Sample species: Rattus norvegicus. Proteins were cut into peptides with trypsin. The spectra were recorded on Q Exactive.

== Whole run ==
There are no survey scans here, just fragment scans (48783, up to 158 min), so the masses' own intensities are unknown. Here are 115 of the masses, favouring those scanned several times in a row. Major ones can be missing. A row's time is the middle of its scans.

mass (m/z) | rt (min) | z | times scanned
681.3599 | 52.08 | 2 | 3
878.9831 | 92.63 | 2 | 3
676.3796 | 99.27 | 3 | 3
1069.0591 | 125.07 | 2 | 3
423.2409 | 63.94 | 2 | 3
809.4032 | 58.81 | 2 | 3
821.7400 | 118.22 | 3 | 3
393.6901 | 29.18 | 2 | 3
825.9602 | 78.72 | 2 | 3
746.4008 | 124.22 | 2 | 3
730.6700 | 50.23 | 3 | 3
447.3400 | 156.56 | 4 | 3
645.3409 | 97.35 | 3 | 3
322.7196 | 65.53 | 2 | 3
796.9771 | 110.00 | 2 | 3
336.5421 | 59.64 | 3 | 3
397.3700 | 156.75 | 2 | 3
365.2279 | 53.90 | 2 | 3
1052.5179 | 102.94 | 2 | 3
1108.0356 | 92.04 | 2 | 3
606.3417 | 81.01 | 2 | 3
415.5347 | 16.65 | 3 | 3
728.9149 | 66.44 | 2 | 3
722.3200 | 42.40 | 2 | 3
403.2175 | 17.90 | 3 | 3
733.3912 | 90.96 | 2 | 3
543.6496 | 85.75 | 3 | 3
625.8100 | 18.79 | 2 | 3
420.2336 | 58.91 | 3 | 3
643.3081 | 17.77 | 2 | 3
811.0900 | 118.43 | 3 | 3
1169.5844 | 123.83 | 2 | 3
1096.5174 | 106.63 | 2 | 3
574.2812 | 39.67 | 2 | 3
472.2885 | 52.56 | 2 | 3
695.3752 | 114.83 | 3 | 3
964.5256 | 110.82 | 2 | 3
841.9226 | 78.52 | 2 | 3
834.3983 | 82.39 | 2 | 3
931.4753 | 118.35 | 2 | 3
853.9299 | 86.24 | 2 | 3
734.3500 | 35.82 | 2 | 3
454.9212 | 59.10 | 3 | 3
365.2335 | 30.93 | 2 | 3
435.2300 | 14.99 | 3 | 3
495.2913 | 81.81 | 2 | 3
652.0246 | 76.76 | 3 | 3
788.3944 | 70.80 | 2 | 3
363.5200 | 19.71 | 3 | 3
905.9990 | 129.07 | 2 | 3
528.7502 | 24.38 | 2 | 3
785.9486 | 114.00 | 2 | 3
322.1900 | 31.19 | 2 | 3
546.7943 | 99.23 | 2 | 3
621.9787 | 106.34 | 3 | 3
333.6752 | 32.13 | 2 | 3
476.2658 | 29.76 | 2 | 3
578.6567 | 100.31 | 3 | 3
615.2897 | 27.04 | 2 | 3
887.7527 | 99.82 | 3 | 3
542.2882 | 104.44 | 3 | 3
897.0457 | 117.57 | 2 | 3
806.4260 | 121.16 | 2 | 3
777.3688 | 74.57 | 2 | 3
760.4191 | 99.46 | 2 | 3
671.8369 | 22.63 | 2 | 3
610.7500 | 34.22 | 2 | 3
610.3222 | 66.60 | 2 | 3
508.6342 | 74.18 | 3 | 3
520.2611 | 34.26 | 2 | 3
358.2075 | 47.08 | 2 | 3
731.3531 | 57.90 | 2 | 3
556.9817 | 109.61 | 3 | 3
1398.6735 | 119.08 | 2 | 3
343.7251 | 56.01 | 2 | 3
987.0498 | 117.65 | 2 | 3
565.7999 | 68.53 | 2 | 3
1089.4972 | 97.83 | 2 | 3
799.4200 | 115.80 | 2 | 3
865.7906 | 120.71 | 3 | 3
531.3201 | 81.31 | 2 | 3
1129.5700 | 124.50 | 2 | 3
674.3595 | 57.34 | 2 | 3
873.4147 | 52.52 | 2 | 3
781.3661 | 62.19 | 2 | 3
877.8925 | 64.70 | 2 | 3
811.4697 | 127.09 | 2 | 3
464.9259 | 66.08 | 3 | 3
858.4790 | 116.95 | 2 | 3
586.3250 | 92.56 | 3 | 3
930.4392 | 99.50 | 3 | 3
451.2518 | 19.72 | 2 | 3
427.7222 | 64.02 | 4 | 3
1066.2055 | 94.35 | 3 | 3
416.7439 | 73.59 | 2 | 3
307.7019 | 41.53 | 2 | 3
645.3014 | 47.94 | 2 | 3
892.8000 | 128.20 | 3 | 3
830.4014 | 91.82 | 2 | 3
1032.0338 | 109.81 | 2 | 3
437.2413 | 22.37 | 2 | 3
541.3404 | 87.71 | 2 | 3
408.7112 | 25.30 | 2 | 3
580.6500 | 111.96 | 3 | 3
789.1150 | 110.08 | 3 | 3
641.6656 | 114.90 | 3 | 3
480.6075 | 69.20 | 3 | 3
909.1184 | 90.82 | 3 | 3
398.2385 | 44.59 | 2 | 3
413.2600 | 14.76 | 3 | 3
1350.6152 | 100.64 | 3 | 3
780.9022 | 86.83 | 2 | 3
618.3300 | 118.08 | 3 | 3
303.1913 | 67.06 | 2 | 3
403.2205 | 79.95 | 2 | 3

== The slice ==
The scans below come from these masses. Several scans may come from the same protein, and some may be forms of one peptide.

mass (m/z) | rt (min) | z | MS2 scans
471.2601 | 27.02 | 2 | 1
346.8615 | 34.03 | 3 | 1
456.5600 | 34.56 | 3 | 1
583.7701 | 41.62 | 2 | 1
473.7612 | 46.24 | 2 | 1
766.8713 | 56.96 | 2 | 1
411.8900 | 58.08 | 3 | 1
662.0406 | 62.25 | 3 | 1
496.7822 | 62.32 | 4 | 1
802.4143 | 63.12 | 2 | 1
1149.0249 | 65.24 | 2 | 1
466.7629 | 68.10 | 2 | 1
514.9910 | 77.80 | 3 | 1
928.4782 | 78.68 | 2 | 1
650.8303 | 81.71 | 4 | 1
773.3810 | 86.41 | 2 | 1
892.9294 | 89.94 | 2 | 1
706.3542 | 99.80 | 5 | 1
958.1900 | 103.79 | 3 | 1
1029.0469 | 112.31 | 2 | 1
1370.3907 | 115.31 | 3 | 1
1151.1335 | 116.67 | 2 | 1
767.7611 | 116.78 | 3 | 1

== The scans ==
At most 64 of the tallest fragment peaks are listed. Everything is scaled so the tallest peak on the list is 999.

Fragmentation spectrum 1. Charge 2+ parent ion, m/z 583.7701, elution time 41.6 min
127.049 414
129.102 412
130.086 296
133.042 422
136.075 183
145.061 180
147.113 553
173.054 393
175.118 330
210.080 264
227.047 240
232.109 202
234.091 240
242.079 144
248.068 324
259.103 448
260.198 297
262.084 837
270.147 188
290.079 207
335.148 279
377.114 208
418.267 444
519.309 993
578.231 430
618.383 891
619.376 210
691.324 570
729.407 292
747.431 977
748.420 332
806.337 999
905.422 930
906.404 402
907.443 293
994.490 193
Suggested sequence: GDSC[Carbamidomethyl]EVTGTIK, 0.99
Assignments: 129.102 (y(1)-H2O), 130.086 (y(1)-NH3), 133.042 (imm(C(cam))), 145.061 (a(2)), 147.113 (y(1)), 173.054 (b(2)), 242.079 (b(3)-H2O), 260.198 (y(2)), 377.114 (int. SC[Carbamidomethyl]E), 418.267 (y(4)), 519.309 (y(5)), 618.383 (y(6)), 729.407 (y(7)-H2O), 747.431 (y(7)), 907.443 (y(8)), 994.490 (y(9))

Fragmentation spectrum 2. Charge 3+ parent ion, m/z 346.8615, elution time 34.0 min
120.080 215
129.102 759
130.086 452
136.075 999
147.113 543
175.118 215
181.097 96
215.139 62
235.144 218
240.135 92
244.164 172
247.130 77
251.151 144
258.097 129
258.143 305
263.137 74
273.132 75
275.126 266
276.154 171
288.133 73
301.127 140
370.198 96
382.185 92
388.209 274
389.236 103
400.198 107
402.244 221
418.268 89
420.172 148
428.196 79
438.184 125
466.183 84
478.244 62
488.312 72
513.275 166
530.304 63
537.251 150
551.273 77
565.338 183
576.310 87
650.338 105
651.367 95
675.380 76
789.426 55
Suggested sequence: IHHYVIEK, 0.99
Assignments: 129.102 (y(1)-H2O), 130.086 (y(1)-NH3), 136.075 (imm(Y)), 147.113 (y(1)), 235.144 (int. YV-CO), 247.130 (int. HH-CO), 251.151 (b(2)), 258.143 (y(2)-H2O), 263.137 (int. YV), 273.132 (int. HY-CO), 275.126 (int. HH), 276.154 (y(2)), 301.127 (int. HY), 370.198 (b(3)-H2O), 388.209 (b(3)), 389.236 (y(3)), 400.198 (int. HYV), 488.312 (y(4)), 551.273 (b(4)), 650.338 (b(5)), 651.367 (y(5))

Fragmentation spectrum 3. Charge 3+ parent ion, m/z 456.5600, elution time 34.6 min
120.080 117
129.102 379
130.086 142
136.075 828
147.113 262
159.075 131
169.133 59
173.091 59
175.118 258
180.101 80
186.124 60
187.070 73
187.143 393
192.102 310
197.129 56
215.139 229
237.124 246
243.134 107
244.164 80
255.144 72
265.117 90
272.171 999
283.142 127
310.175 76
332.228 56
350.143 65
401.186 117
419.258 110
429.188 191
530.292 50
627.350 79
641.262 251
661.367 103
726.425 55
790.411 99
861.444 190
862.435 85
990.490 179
Suggested sequence: YTIEAENQSGKK, 0.90
Assignments: 129.102 (y(1)-H2O), 130.086 (y(1)-NH3), 136.075 (imm(Y)), 147.113 (y(1)), 237.124 (a(2)), 265.117 (b(2)), 332.228 (y(3)), 419.258 (y(4)), 530.292 (y(5)-NH3), 661.367 (y(6)), 790.411 (y(7)), 861.444 (y(8)), 990.490 (y(9))

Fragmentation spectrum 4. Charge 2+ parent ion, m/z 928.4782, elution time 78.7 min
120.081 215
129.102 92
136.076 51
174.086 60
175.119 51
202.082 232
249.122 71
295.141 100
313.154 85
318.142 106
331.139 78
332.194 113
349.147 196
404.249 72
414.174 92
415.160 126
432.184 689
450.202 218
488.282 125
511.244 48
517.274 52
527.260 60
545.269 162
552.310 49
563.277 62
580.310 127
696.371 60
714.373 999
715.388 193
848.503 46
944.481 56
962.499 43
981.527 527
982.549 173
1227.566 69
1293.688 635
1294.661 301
Suggested sequence: NSFTIPSQPGIPEGVGAGK, 0.90
Assignments: 120.081 (imm(F)), 129.102 (y(1)-H2O), 174.086 (a(2)), 202.082 (b(2)), 249.122 (int. FT), 331.139 (b(3)-H2O), 332.194 (y(4)), 349.147 (b(3)), 432.184 (b(4)-H2O), 450.202 (b(4)), 488.282 (y(6)), 545.269 (b(5)-H2O), 563.277 (b(5)), 580.310 (int. PSQPGI), 696.371 (y(8)-H2O), 714.373 (y(8)), 981.527 (y(11)), 1293.688 (y(14))

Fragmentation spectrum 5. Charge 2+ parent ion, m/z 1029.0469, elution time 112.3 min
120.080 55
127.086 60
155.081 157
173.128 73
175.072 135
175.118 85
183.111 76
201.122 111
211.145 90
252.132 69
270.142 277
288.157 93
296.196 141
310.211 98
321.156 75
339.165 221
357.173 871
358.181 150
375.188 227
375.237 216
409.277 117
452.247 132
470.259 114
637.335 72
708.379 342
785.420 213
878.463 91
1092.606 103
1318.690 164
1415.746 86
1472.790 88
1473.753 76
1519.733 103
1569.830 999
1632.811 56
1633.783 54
Suggested sequence: SSISIPGPPETLQIFDISR, 0.99
Assignments: 120.080 (imm(F)), 127.086 (int. PG-CO), 155.081 (int. PG), 173.128 (int. SI-CO), 175.072 (b(2)), 175.118 (y(1)), 183.111 (int. SI-H2O), 201.122 (int. SI), 211.145 (int. IP), 270.142 (b(3)-H2O), 288.157 (b(3)), 357.173 (b(4)-H2O), 375.188 (b(4)), 375.237 (y(3)), 470.259 (b(5)-H2O), 637.335 (y(5)), 708.379 (y(12)^2+), 785.420 (y(14)^2+), 878.463 (y(7)), 1092.606 (y(9)), 1318.690 (y(11)), 1415.746 (y(12)), 1472.790 (y(13)), 1569.830 (y(14))

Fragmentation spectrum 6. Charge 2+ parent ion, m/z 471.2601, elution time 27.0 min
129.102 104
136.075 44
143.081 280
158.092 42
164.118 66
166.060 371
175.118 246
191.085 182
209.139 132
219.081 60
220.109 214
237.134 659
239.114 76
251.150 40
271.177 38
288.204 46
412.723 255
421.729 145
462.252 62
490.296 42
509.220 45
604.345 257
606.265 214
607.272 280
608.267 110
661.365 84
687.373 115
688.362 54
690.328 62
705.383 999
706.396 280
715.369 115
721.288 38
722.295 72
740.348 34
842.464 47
Suggested sequence: VHTNTTIR, 0.99
Assignments: 158.092 (y(1)-NH3), 175.118 (y(1)), 209.139 (a(2)), 237.134 (b(2)), 239.114 (int. HT), 271.177 (y(2)-NH3), 288.204 (y(2)), 412.723 (y(7)-H2O^2+), 421.729 (y(7)^2+), 462.252 (prec-H2O^2+), 490.296 (y(4)), 604.345 (y(5)), 687.373 (y(6)-H2O), 688.362 (y(6)-NH3), 705.383 (y(6)), 842.464 (y(7))

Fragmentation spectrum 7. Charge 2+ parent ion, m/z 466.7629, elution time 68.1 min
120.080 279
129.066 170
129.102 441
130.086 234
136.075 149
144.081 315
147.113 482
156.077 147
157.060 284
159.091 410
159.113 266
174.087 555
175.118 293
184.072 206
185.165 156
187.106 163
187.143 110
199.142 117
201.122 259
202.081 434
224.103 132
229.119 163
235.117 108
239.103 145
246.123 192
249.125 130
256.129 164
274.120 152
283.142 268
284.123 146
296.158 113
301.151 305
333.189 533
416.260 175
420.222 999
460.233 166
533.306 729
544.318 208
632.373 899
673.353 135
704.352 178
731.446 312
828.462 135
Suggested sequence: NSVVISWK, 0.99
Assignments: 129.102 (y(1)-H2O), 130.086 (y(1)-NH3), 147.113 (y(1)), 159.091 (imm(W)), 159.113 (int. SV-CO), 174.087 (a(2)), 184.072 (b(2)-H2O), 187.106 (int. SV), 199.142 (int. VV), 201.122 (int. IS), 202.081 (b(2)), 283.142 (b(3)-H2O), 284.123 (b(3)-NH3), 301.151 (b(3)), 333.189 (y(2)), 420.222 (y(3)), 533.306 (y(4)), 632.373 (y(5)), 731.446 (y(6))

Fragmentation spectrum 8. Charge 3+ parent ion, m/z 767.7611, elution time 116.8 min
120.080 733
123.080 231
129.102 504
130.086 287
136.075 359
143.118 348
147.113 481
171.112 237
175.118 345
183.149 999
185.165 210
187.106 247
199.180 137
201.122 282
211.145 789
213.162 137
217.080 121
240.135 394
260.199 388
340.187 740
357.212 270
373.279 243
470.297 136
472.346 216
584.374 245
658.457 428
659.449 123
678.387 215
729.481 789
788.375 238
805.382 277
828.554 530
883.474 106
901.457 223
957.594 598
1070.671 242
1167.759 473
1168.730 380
Suggested sequence: VSAQNTFGISEPLEVASVVIIK, 0.99
Assignments: 120.080 (imm(F)), 129.102 (y(1)-H2O), 130.086 (y(1)-NH3), 143.118 (int. GI-CO), 147.113 (y(1)), 171.112 (int. GI), 183.149 (int. PL-CO), 187.106 (b(2)), 201.122 (int. IS), 211.145 (int. PL), 217.080 (int. SE), 240.135 (b(3)-H2O), 260.199 (y(2)), 340.187 (int. EPL), 357.212 (int. VASV), 373.279 (y(3)), 470.297 (y(9)-H2O^2+), 472.346 (y(4)), 584.374 (y(11)^2+), 658.457 (y(6)), 729.481 (y(7)), 805.382 (b(8)), 828.554 (y(8)), 901.457 (b(9)-NH3), 957.594 (y(9)), 1070.671 (y(10))

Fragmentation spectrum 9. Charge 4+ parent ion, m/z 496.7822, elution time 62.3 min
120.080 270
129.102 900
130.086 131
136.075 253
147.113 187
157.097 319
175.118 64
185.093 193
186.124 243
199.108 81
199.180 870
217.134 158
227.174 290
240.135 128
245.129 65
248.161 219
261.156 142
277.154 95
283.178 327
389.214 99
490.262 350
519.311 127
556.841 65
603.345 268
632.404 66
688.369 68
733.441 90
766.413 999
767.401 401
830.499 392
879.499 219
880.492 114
Suggested sequence: SPFEKPSVPGKPTITAVTK, 0.90
Assignments: 120.080 (imm(F)), 129.102 (y(1)-H2O), 130.086 (y(1)-NH3), 147.113 (y(1)), 157.097 (a(2)), 185.093 (b(2)), 248.161 (y(2)), 283.178 (int. PGK), 519.311 (y(5)), 556.841 (y(11)^2+), 632.404 (y(6)), 733.441 (y(7)), 830.499 (y(8))
Another precursor seems to contribute: ILYLTQGGK [z=2] - 227.174 (b(2)), 261.156 (y(3)), 389.214 (y(4)), 490.262 (y(5)), 603.345 (y(6)), 766.413 (y(7)), 879.499 (y(8))

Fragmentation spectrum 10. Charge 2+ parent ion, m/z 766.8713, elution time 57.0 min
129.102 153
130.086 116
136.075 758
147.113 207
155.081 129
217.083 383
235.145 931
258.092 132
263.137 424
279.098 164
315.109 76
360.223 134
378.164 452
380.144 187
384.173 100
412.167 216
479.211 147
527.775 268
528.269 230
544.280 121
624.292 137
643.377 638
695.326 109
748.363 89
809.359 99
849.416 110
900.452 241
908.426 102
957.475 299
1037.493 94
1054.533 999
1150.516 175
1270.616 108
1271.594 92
Suggested sequence: VYDTPGPC[Carbamidomethyl]PSVNVK, 0.99
Assignments: 129.102 (y(1)-H2O), 130.086 (y(1)-NH3), 136.075 (imm(Y)), 147.113 (y(1)), 155.081 (int. PG), 217.083 (int. DT), 235.145 (a(2)), 258.092 (int. PC[Carbamidomethyl]), 263.137 (b(2)), 279.098 (int. YD), 315.109 (int. GPC[Carbamidomethyl]), 360.223 (y(3)), 378.164 (b(3)), 380.144 (int. YDT), 412.167 (int. PGPC[Carbamidomethyl]), 479.211 (b(4)), 527.775 (y(10)^2+), 643.377 (y(6)), 900.452 (y(8)), 957.475 (y(9)), 1037.493 (y(10)-NH3), 1054.533 (y(10)), 1270.616 (y(12))

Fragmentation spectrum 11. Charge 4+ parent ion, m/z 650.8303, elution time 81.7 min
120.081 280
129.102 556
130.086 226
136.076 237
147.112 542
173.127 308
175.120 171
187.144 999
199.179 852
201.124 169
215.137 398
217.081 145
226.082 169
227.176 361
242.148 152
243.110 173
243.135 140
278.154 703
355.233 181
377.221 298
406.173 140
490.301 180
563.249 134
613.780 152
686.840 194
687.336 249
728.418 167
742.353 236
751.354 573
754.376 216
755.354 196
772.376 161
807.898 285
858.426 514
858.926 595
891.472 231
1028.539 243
Suggested sequence: LLQNSESITIENTEHYTHLVMK, 0.99
Assignments: 129.102 (y(1)-H2O), 130.086 (y(1)-NH3), 136.076 (imm(Y)), 147.112 (y(1)), 173.127 (int. SI-CO), 187.144 (int. IT-CO), 199.179 (a(2)), 201.124 (int. SI), 215.137 (int. IT), 217.081 (int. SE), 227.176 (b(2)), 242.148 (int. LQ), 243.110 (int. QN), 243.135 (int. IE), 278.154 (y(2)), 355.233 (b(3)), 377.221 (y(3)), 490.301 (y(4)), 686.840 (y(11)^2+), 687.336 (y(11)^2+ isotope), 728.418 (y(6)), 742.353 (y(12)-H2O^2+), 751.354 (y(12)^2+), 754.376 (b(7)-H2O), 755.354 (b(7)-NH3), 772.376 (b(7)), 807.898 (y(13)^2+), 858.426 (y(14)^2+), 858.926 (y(14)^2+ isotope), 891.472 (y(7)), 1028.539 (y(8))

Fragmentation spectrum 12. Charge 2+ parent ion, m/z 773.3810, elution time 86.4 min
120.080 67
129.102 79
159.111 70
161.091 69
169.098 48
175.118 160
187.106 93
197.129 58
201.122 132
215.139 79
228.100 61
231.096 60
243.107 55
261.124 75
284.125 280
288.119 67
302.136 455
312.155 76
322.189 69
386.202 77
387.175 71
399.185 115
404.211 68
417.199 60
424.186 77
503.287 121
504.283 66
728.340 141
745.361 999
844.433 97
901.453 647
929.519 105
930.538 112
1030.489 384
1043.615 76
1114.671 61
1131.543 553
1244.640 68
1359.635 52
Suggested sequence: VSDLTEGVPYYFR, 0.99
Assignments: 120.080 (imm(F)), 159.111 (a(2)), 169.098 (b(2)-H2O), 175.118 (y(1)), 187.106 (b(2)), 197.129 (int. VP), 215.139 (int. LT), 231.096 (int. TE), 261.124 (int. PY), 284.125 (b(3)-H2O), 288.119 (int. TEG), 302.136 (b(3)), 322.189 (y(2)), 417.199 (int. SDLT), 424.186 (int. PYY), 728.340 (y(5)-NH3), 745.361 (y(5)), 844.433 (y(6)), 901.453 (y(7)), 1030.489 (y(8)), 1131.543 (y(9)), 1244.640 (y(10)), 1359.635 (y(11))

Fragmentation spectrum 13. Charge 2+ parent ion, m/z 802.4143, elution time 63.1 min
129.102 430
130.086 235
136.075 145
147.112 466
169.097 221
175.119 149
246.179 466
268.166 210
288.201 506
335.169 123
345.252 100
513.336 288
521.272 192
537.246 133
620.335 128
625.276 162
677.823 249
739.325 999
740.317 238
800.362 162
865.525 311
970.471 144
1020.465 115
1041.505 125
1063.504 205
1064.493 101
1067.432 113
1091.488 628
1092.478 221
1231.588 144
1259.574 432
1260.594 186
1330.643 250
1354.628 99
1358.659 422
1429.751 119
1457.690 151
Suggested sequence: C[Pyro-carbamidomethyl]REPVNPPSAPAVVK, 0.70
Assignments: 129.102 (y(1)-H2O), 130.086 (y(1)-NH3), 147.112 (y(1)), 169.097 (int. AP), 246.179 (y(2)), 268.166 (int. PAV), 345.252 (y(3)), 513.336 (y(5)), 521.272 (int. PPSAPA), 537.246 (b(10)-H2O^2+), 625.276 (b(5)), 739.325 (b(6)), 865.525 (y(9)), 1020.465 (b(9)), 1063.504 (a(10)), 1091.488 (b(10)), 1231.588 (a(12)), 1259.574 (b(12)), 1358.659 (b(13))

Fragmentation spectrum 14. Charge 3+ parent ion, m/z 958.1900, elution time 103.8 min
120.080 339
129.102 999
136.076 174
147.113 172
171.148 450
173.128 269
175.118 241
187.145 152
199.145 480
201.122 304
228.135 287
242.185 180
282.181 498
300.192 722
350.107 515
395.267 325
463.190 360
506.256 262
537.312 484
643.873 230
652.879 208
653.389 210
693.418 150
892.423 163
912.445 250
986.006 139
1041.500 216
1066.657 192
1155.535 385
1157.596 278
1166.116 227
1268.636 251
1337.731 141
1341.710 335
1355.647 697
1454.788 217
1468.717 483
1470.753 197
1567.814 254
Suggested sequence: VVTLKPTVLDHTVISLNEGEQYLFR at M+1, 0.99
Assignments: 120.080 (imm(F)), 136.076 (imm(Y)), 171.148 (a(2)), 173.128 (int. VT-CO), 175.118 (y(1)), 199.145 (b(2)), 201.122 (int. VT), 228.135 (int. LN), 242.185 (int. LK), 282.181 (b(3)-H2O), 300.192 (b(3)), 395.267 (b(4)-H2O), 643.873 (b(12)-H2O^2+), 652.879 (b(12)^2+), 693.418 (b(13)-H2O^2+), 912.445 (y(7)), 1041.500 (y(8)), 1066.657 (b(10)), 1155.535 (y(9)), 1157.596 (y(20)-NH3^2+), 1166.116 (y(20)^2+), 1268.636 (y(10)), 1355.647 (y(11)), 1468.717 (y(12)), 1567.814 (y(13))

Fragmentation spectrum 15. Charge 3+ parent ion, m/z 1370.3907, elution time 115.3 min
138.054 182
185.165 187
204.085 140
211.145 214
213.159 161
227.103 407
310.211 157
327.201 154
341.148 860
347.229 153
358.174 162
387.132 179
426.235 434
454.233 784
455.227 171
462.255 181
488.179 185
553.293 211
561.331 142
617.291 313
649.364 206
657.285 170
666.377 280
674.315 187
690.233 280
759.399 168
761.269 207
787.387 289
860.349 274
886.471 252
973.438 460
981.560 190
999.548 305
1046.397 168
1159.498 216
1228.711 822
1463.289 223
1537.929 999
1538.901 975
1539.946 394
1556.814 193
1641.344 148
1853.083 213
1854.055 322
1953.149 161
Suggested sequence: VLPENIYGIGEPC[Carbamidomethyl]ETSDAVLVSEVPLVPTKLEVVDVTK, 0.90
Assignments: 185.165 (a(2)), 213.159 (b(2)), 310.211 (b(3)), 327.201 (int. PTK), 347.229 (y(3)), 387.132 (int. EPC[Carbamidomethyl]), 462.255 (y(4)), 488.179 (int. PC[Carbamidomethyl]ET), 553.293 (b(5)), 561.331 (y(5)), 617.291 (int. PENIY), 649.364 (b(6)-NH3), 666.377 (b(6)), 674.315 (int. PENIYG), 690.233 (int. PC[Carbamidomethyl]ETSD), 886.471 (b(8)), 981.560 (b(9)-H2O), 999.548 (b(9)), 1228.711 (y(11)), 1537.929 (y(14)), 1853.083 (y(17))

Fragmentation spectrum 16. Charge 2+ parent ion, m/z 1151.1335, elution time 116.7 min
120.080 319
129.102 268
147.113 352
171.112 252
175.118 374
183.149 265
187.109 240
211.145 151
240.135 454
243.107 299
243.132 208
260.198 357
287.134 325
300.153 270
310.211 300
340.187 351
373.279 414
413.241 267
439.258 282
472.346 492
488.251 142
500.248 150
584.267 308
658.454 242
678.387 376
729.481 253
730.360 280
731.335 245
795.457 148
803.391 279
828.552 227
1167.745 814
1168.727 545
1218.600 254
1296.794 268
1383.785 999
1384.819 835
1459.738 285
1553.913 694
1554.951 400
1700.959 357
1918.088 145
Same neutral mass as scan 8, at another charge and at about the same time. Shared peaks include scan 8's b(2), y(1), y(2), y(3), y(4), y(6), y(7) and y(8).
Suggested sequence: VSAQNTFGISEPLEVASVVIIK, 0.99
Assignments: 120.080 (imm(F)), 129.102 (y(1)-H2O), 147.113 (y(1)), 171.112 (int. GI), 183.149 (int. PL-CO), 187.109 (b(2)), 211.145 (int. PL), 240.135 (b(3)-H2O), 243.107 (int. QN), 243.132 (int. LE), 260.198 (y(2)), 287.134 (int. SAQ), 300.153 (int. EVA), 340.187 (int. EPL), 373.279 (y(3)), 413.241 (int. LEVA), 439.258 (int. PLEV), 472.346 (y(4)), 500.248 (b(5)), 584.267 (b(6)-NH3), 658.454 (y(6)), 729.481 (y(7)), 730.360 (b(7)-H2O), 731.335 (b(7)-NH3), 828.552 (y(8)), 1167.745 (y(11)), 1296.794 (y(12)), 1383.785 (y(13)), 1553.913 (y(15)), 1700.959 (y(16))

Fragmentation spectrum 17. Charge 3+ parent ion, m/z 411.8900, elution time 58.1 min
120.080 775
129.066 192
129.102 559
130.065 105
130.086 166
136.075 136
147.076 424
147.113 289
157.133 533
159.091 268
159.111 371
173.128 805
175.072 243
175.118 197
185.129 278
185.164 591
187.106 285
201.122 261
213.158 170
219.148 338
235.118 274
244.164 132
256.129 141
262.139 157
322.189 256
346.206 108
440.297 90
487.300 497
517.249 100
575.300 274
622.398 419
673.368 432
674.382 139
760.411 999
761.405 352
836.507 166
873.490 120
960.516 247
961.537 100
Suggested sequence: SSVSLSWSRPK, 0.99
Assignments: 129.102 (y(1)-H2O), 130.086 (y(1)-NH3), 147.076 (a(2)), 147.113 (y(1)), 159.091 (imm(W)), 175.072 (b(2)), 244.164 (y(2)), 256.129 (b(3)-H2O), 487.300 (y(4)), 517.249 (int. SWSR), 673.368 (y(5)), 760.411 (y(6)), 873.490 (y(7)), 960.516 (y(8))

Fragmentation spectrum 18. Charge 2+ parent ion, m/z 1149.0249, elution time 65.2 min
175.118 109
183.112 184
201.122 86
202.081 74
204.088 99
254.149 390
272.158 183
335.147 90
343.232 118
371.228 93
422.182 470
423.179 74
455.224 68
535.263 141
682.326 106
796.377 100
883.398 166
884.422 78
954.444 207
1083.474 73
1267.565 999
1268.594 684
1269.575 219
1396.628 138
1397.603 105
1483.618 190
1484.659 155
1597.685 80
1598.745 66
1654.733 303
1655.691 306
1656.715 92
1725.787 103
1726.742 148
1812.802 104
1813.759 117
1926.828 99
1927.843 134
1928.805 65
Suggested sequence: VTAVNSAGNSEPSEASNFISC[Carbamidomethyl]R, 0.99
Assignments: 175.118 (y(1)), 183.112 (b(2)-H2O), 201.122 (b(2)), 202.081 (int. NS), 254.149 (b(3)-H2O), 272.158 (b(3)), 335.147 (y(2)), 343.232 (a(4)), 371.228 (b(4)), 422.182 (y(3)), 535.263 (y(4)), 682.326 (y(5)), 796.377 (y(6)), 883.398 (y(7)), 884.422 (b(10)-NH3), 954.444 (y(8)), 1083.474 (y(9)), 1267.565 (y(11)), 1396.628 (y(12)), 1397.603 (b(15)-NH3), 1484.659 (b(16)-NH3), 1597.685 (y(14)), 1654.733 (y(15)), 1812.802 (y(17)), 1926.828 (y(18)), 1927.843 (y(18) isotope)

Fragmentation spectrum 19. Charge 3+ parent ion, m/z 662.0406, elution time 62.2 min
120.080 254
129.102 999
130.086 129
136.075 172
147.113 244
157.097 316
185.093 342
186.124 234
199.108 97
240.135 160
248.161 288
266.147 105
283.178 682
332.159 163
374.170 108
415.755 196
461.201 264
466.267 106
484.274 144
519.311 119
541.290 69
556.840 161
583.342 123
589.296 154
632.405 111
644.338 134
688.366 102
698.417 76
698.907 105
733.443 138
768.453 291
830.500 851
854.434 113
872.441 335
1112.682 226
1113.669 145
Same neutral mass as scan 9, at another charge and at about the same time. Recurring here: that scan's b(2), y(1), y(2), y(5), y(6), y(7), y(8) and y(11)^2+.
Suggested sequence: SPFEKPSVPGKPTITAVTK, 0.99
Assignments: 120.080 (imm(F)), 129.102 (y(1)-H2O), 130.086 (y(1)-NH3), 147.113 (y(1)), 157.097 (a(2)), 185.093 (b(2)), 186.124 (int. GK), 199.108 (int. PT), 248.161 (y(2)), 283.178 (int. PGK), 332.159 (b(3)), 374.170 (int. PFE), 415.755 (y(8)^2+), 461.201 (b(4)), 484.274 (int. PTITA), 519.311 (y(5)), 556.840 (y(11)^2+), 583.342 (int. PTITAV), 589.296 (b(5)), 632.405 (y(6)), 698.417 (y(14)^2+), 733.443 (y(7)), 830.500 (y(8)), 854.434 (b(8)-H2O), 872.441 (b(8)), 1112.682 (y(11))

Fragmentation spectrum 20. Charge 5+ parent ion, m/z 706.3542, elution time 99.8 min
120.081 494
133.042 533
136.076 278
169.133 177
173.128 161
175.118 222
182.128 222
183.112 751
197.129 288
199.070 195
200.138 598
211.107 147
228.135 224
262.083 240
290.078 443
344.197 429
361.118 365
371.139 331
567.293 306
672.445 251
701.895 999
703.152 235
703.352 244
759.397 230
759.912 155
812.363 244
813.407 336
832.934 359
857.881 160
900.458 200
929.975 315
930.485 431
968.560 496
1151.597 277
Suggested sequence: QVC[Carbamidomethyl]EALEFLHSQNIGHFDIRPENIIYQTR, 0.90
Assignments: 120.081 (imm(F)), 133.042 (imm(C(cam))), 136.076 (imm(Y)), 175.118 (y(1)), 200.138 (a(2)), 211.107 (b(2)-NH3), 228.135 (b(2)), 262.083 (int. C[Carbamidomethyl]E-CO), 290.078 (int. C[Carbamidomethyl]E), 361.118 (int. C[Carbamidomethyl]EA), 371.139 (b(3)-NH3), 567.293 (y(4)), 701.895 (y(11)^2+), 759.397 (y(12)^2+), 812.363 (b(7)-H2O), 813.407 (y(20)^3+), 832.934 (y(13)^2+), 929.975 (y(15)^2+), 930.485 (y(15)^2+ isotope)

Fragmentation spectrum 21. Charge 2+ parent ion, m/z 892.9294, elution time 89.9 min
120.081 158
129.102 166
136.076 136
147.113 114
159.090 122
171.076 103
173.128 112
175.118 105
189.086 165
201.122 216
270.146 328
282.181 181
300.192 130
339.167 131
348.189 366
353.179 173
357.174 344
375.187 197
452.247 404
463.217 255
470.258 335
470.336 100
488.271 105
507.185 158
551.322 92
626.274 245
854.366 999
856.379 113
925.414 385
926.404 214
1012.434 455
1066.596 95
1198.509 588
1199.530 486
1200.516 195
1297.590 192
Suggested sequence: STVSLVWSAPMYDGGSK, 0.99
Assignments: 129.102 (y(1)-H2O), 136.076 (imm(Y)), 147.113 (y(1)), 159.090 (imm(W)), 171.076 (b(2)-H2O), 173.128 (int. TV-CO), 189.086 (b(2)), 201.122 (int. TV), 270.146 (b(3)-H2O), 282.181 (int. VSL-H2O), 300.192 (int. VSL), 348.189 (y(4)), 357.174 (b(4)-H2O), 375.187 (b(4)), 463.217 (y(5)), 470.258 (b(5)-H2O), 488.271 (b(5)), 626.274 (y(6)), 854.366 (y(8)), 925.414 (y(9)), 1012.434 (y(10)), 1198.509 (y(11)), 1297.590 (y(12))

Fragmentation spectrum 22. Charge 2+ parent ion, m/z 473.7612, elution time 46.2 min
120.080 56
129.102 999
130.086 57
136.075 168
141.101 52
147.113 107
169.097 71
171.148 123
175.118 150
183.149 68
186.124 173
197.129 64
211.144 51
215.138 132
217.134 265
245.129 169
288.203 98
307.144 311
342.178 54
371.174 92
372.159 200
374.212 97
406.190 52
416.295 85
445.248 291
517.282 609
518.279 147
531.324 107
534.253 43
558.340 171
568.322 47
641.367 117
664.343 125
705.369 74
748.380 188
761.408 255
Suggested sequence: GKPFPIC[Carbamidomethyl]K, 0.99
Assignments: 120.080 (imm(F)), 129.102 (y(1)-H2O), 130.086 (y(1)-NH3), 147.113 (y(1)), 169.097 (b(2)-NH3), 186.124 (b(2)), 307.144 (y(2)), 371.174 (int. PIC[Carbamidomethyl]), 445.248 (y(7)^2+), 517.282 (y(4)), 664.343 (y(5)), 761.408 (y(6))

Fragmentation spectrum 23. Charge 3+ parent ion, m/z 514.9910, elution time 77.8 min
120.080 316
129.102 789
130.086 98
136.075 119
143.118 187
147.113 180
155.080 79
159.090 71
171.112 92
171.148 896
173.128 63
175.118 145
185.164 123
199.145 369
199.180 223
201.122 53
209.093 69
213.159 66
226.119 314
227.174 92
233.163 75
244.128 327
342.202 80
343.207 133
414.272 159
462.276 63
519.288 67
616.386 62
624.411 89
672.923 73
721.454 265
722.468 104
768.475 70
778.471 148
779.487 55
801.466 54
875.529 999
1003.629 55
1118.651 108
Suggested sequence: VVILDKPGPPIGPIK, 0.99
Assignments: 129.102 (y(1)-H2O), 130.086 (y(1)-NH3), 143.118 (int. IG-CO), 147.113 (y(1)), 155.080 (int. PG), 171.112 (int. IG), 171.148 (a(2)), 185.164 (int. VI-CO), 199.145 (b(2)), 199.180 (int. IL-CO), 213.159 (int. VI), 227.174 (int. IL), 244.128 (int. DK), 342.202 (int. ILD), 414.272 (y(4)), 616.386 (y(12)^2+), 624.411 (y(6)), 672.923 (y(13)^2+), 721.454 (y(7)), 778.471 (y(8)), 875.529 (y(9)), 1003.629 (y(10)), 1118.651 (y(11))

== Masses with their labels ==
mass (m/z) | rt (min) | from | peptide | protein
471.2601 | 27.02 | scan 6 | VHTNTTIR | Ttn
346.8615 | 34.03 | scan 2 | IHHYVIEK | Ttn
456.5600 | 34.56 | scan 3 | YTIEAENQSGKK | Ttn
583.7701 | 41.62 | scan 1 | GDSC[Carbamidomethyl]EVTGTIK | Ttn
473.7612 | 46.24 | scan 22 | GKPFPIC[Carbamidomethyl]K | Ttn
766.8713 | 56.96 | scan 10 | VYDTPGPC[Carbamidomethyl]PSVNVK | Ttn
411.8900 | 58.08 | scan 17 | SSVSLSWSRPK | Ttn
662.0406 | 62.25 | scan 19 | SPFEKPSVPGKPTITAVTK | Ttn
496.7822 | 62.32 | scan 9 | SPFEKPSVPGKPTITAVTK | Ttn
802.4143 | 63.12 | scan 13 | C[Pyro-carbamidomethyl]REPVNPPSAPAVVK (uncertain) | Ttn, if the peptide is right
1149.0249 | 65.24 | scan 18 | VTAVNSAGNSEPSEASNFISC[Carbamidomethyl]R | Ttn
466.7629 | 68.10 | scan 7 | NSVVISWK | Ttn
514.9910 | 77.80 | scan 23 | VVILDKPGPPIGPIK | Ttn
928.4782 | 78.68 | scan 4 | NSFTIPSQPGIPEGVGAGK | Ttn
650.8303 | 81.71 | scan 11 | LLQNSESITIENTEHYTHLVMK | Ttn
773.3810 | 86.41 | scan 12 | VSDLTEGVPYYFR | Ttn
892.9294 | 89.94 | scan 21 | STVSLVWSAPMYDGGSK | Ttn
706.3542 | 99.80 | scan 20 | QVC[Carbamidomethyl]EALEFLHSQNIGHFDIRPENIIYQTR | Ttn
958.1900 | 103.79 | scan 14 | VVTLKPTVLDHTVISLNEGEQYLFR at M+1 | Ttn
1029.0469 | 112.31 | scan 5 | SSISIPGPPETLQIFDISR | Ttn
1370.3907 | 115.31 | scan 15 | VLPENIYGIGEPC[Carbamidomethyl]ETSDAVLVSEVPLVPTKLEVVDVTK | Ttn
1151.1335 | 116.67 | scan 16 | VSAQNTFGISEPLEVASVVIIK | Ttn
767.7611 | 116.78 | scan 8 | VSAQNTFGISEPLEVASVVIIK | Ttn

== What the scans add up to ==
- Scans 1, 2, 3, 4, 5, 6, 7, 8, 9, 10, 11, 12, 14, 15, 16, 17, 18, 19, 20, 21, 22 and 23: 20 peptides of Titin (Ttn, A0A8I5ZUN3). These scans cover residues 28662-28672, 28805-28812, 28834-28846, 29278-29294, 29560-29578, 29640-29661, 29716-29723, 29840-29851, 29859-29872, 29936-29973, 30009-30033, 30151-30165, 30252-30270, 30487-30494, 30669-30679, 30993-31014, 31063-31070, 31123-31163 and 31679-31707 of its 33800 residues. Scan 13 may belong here too.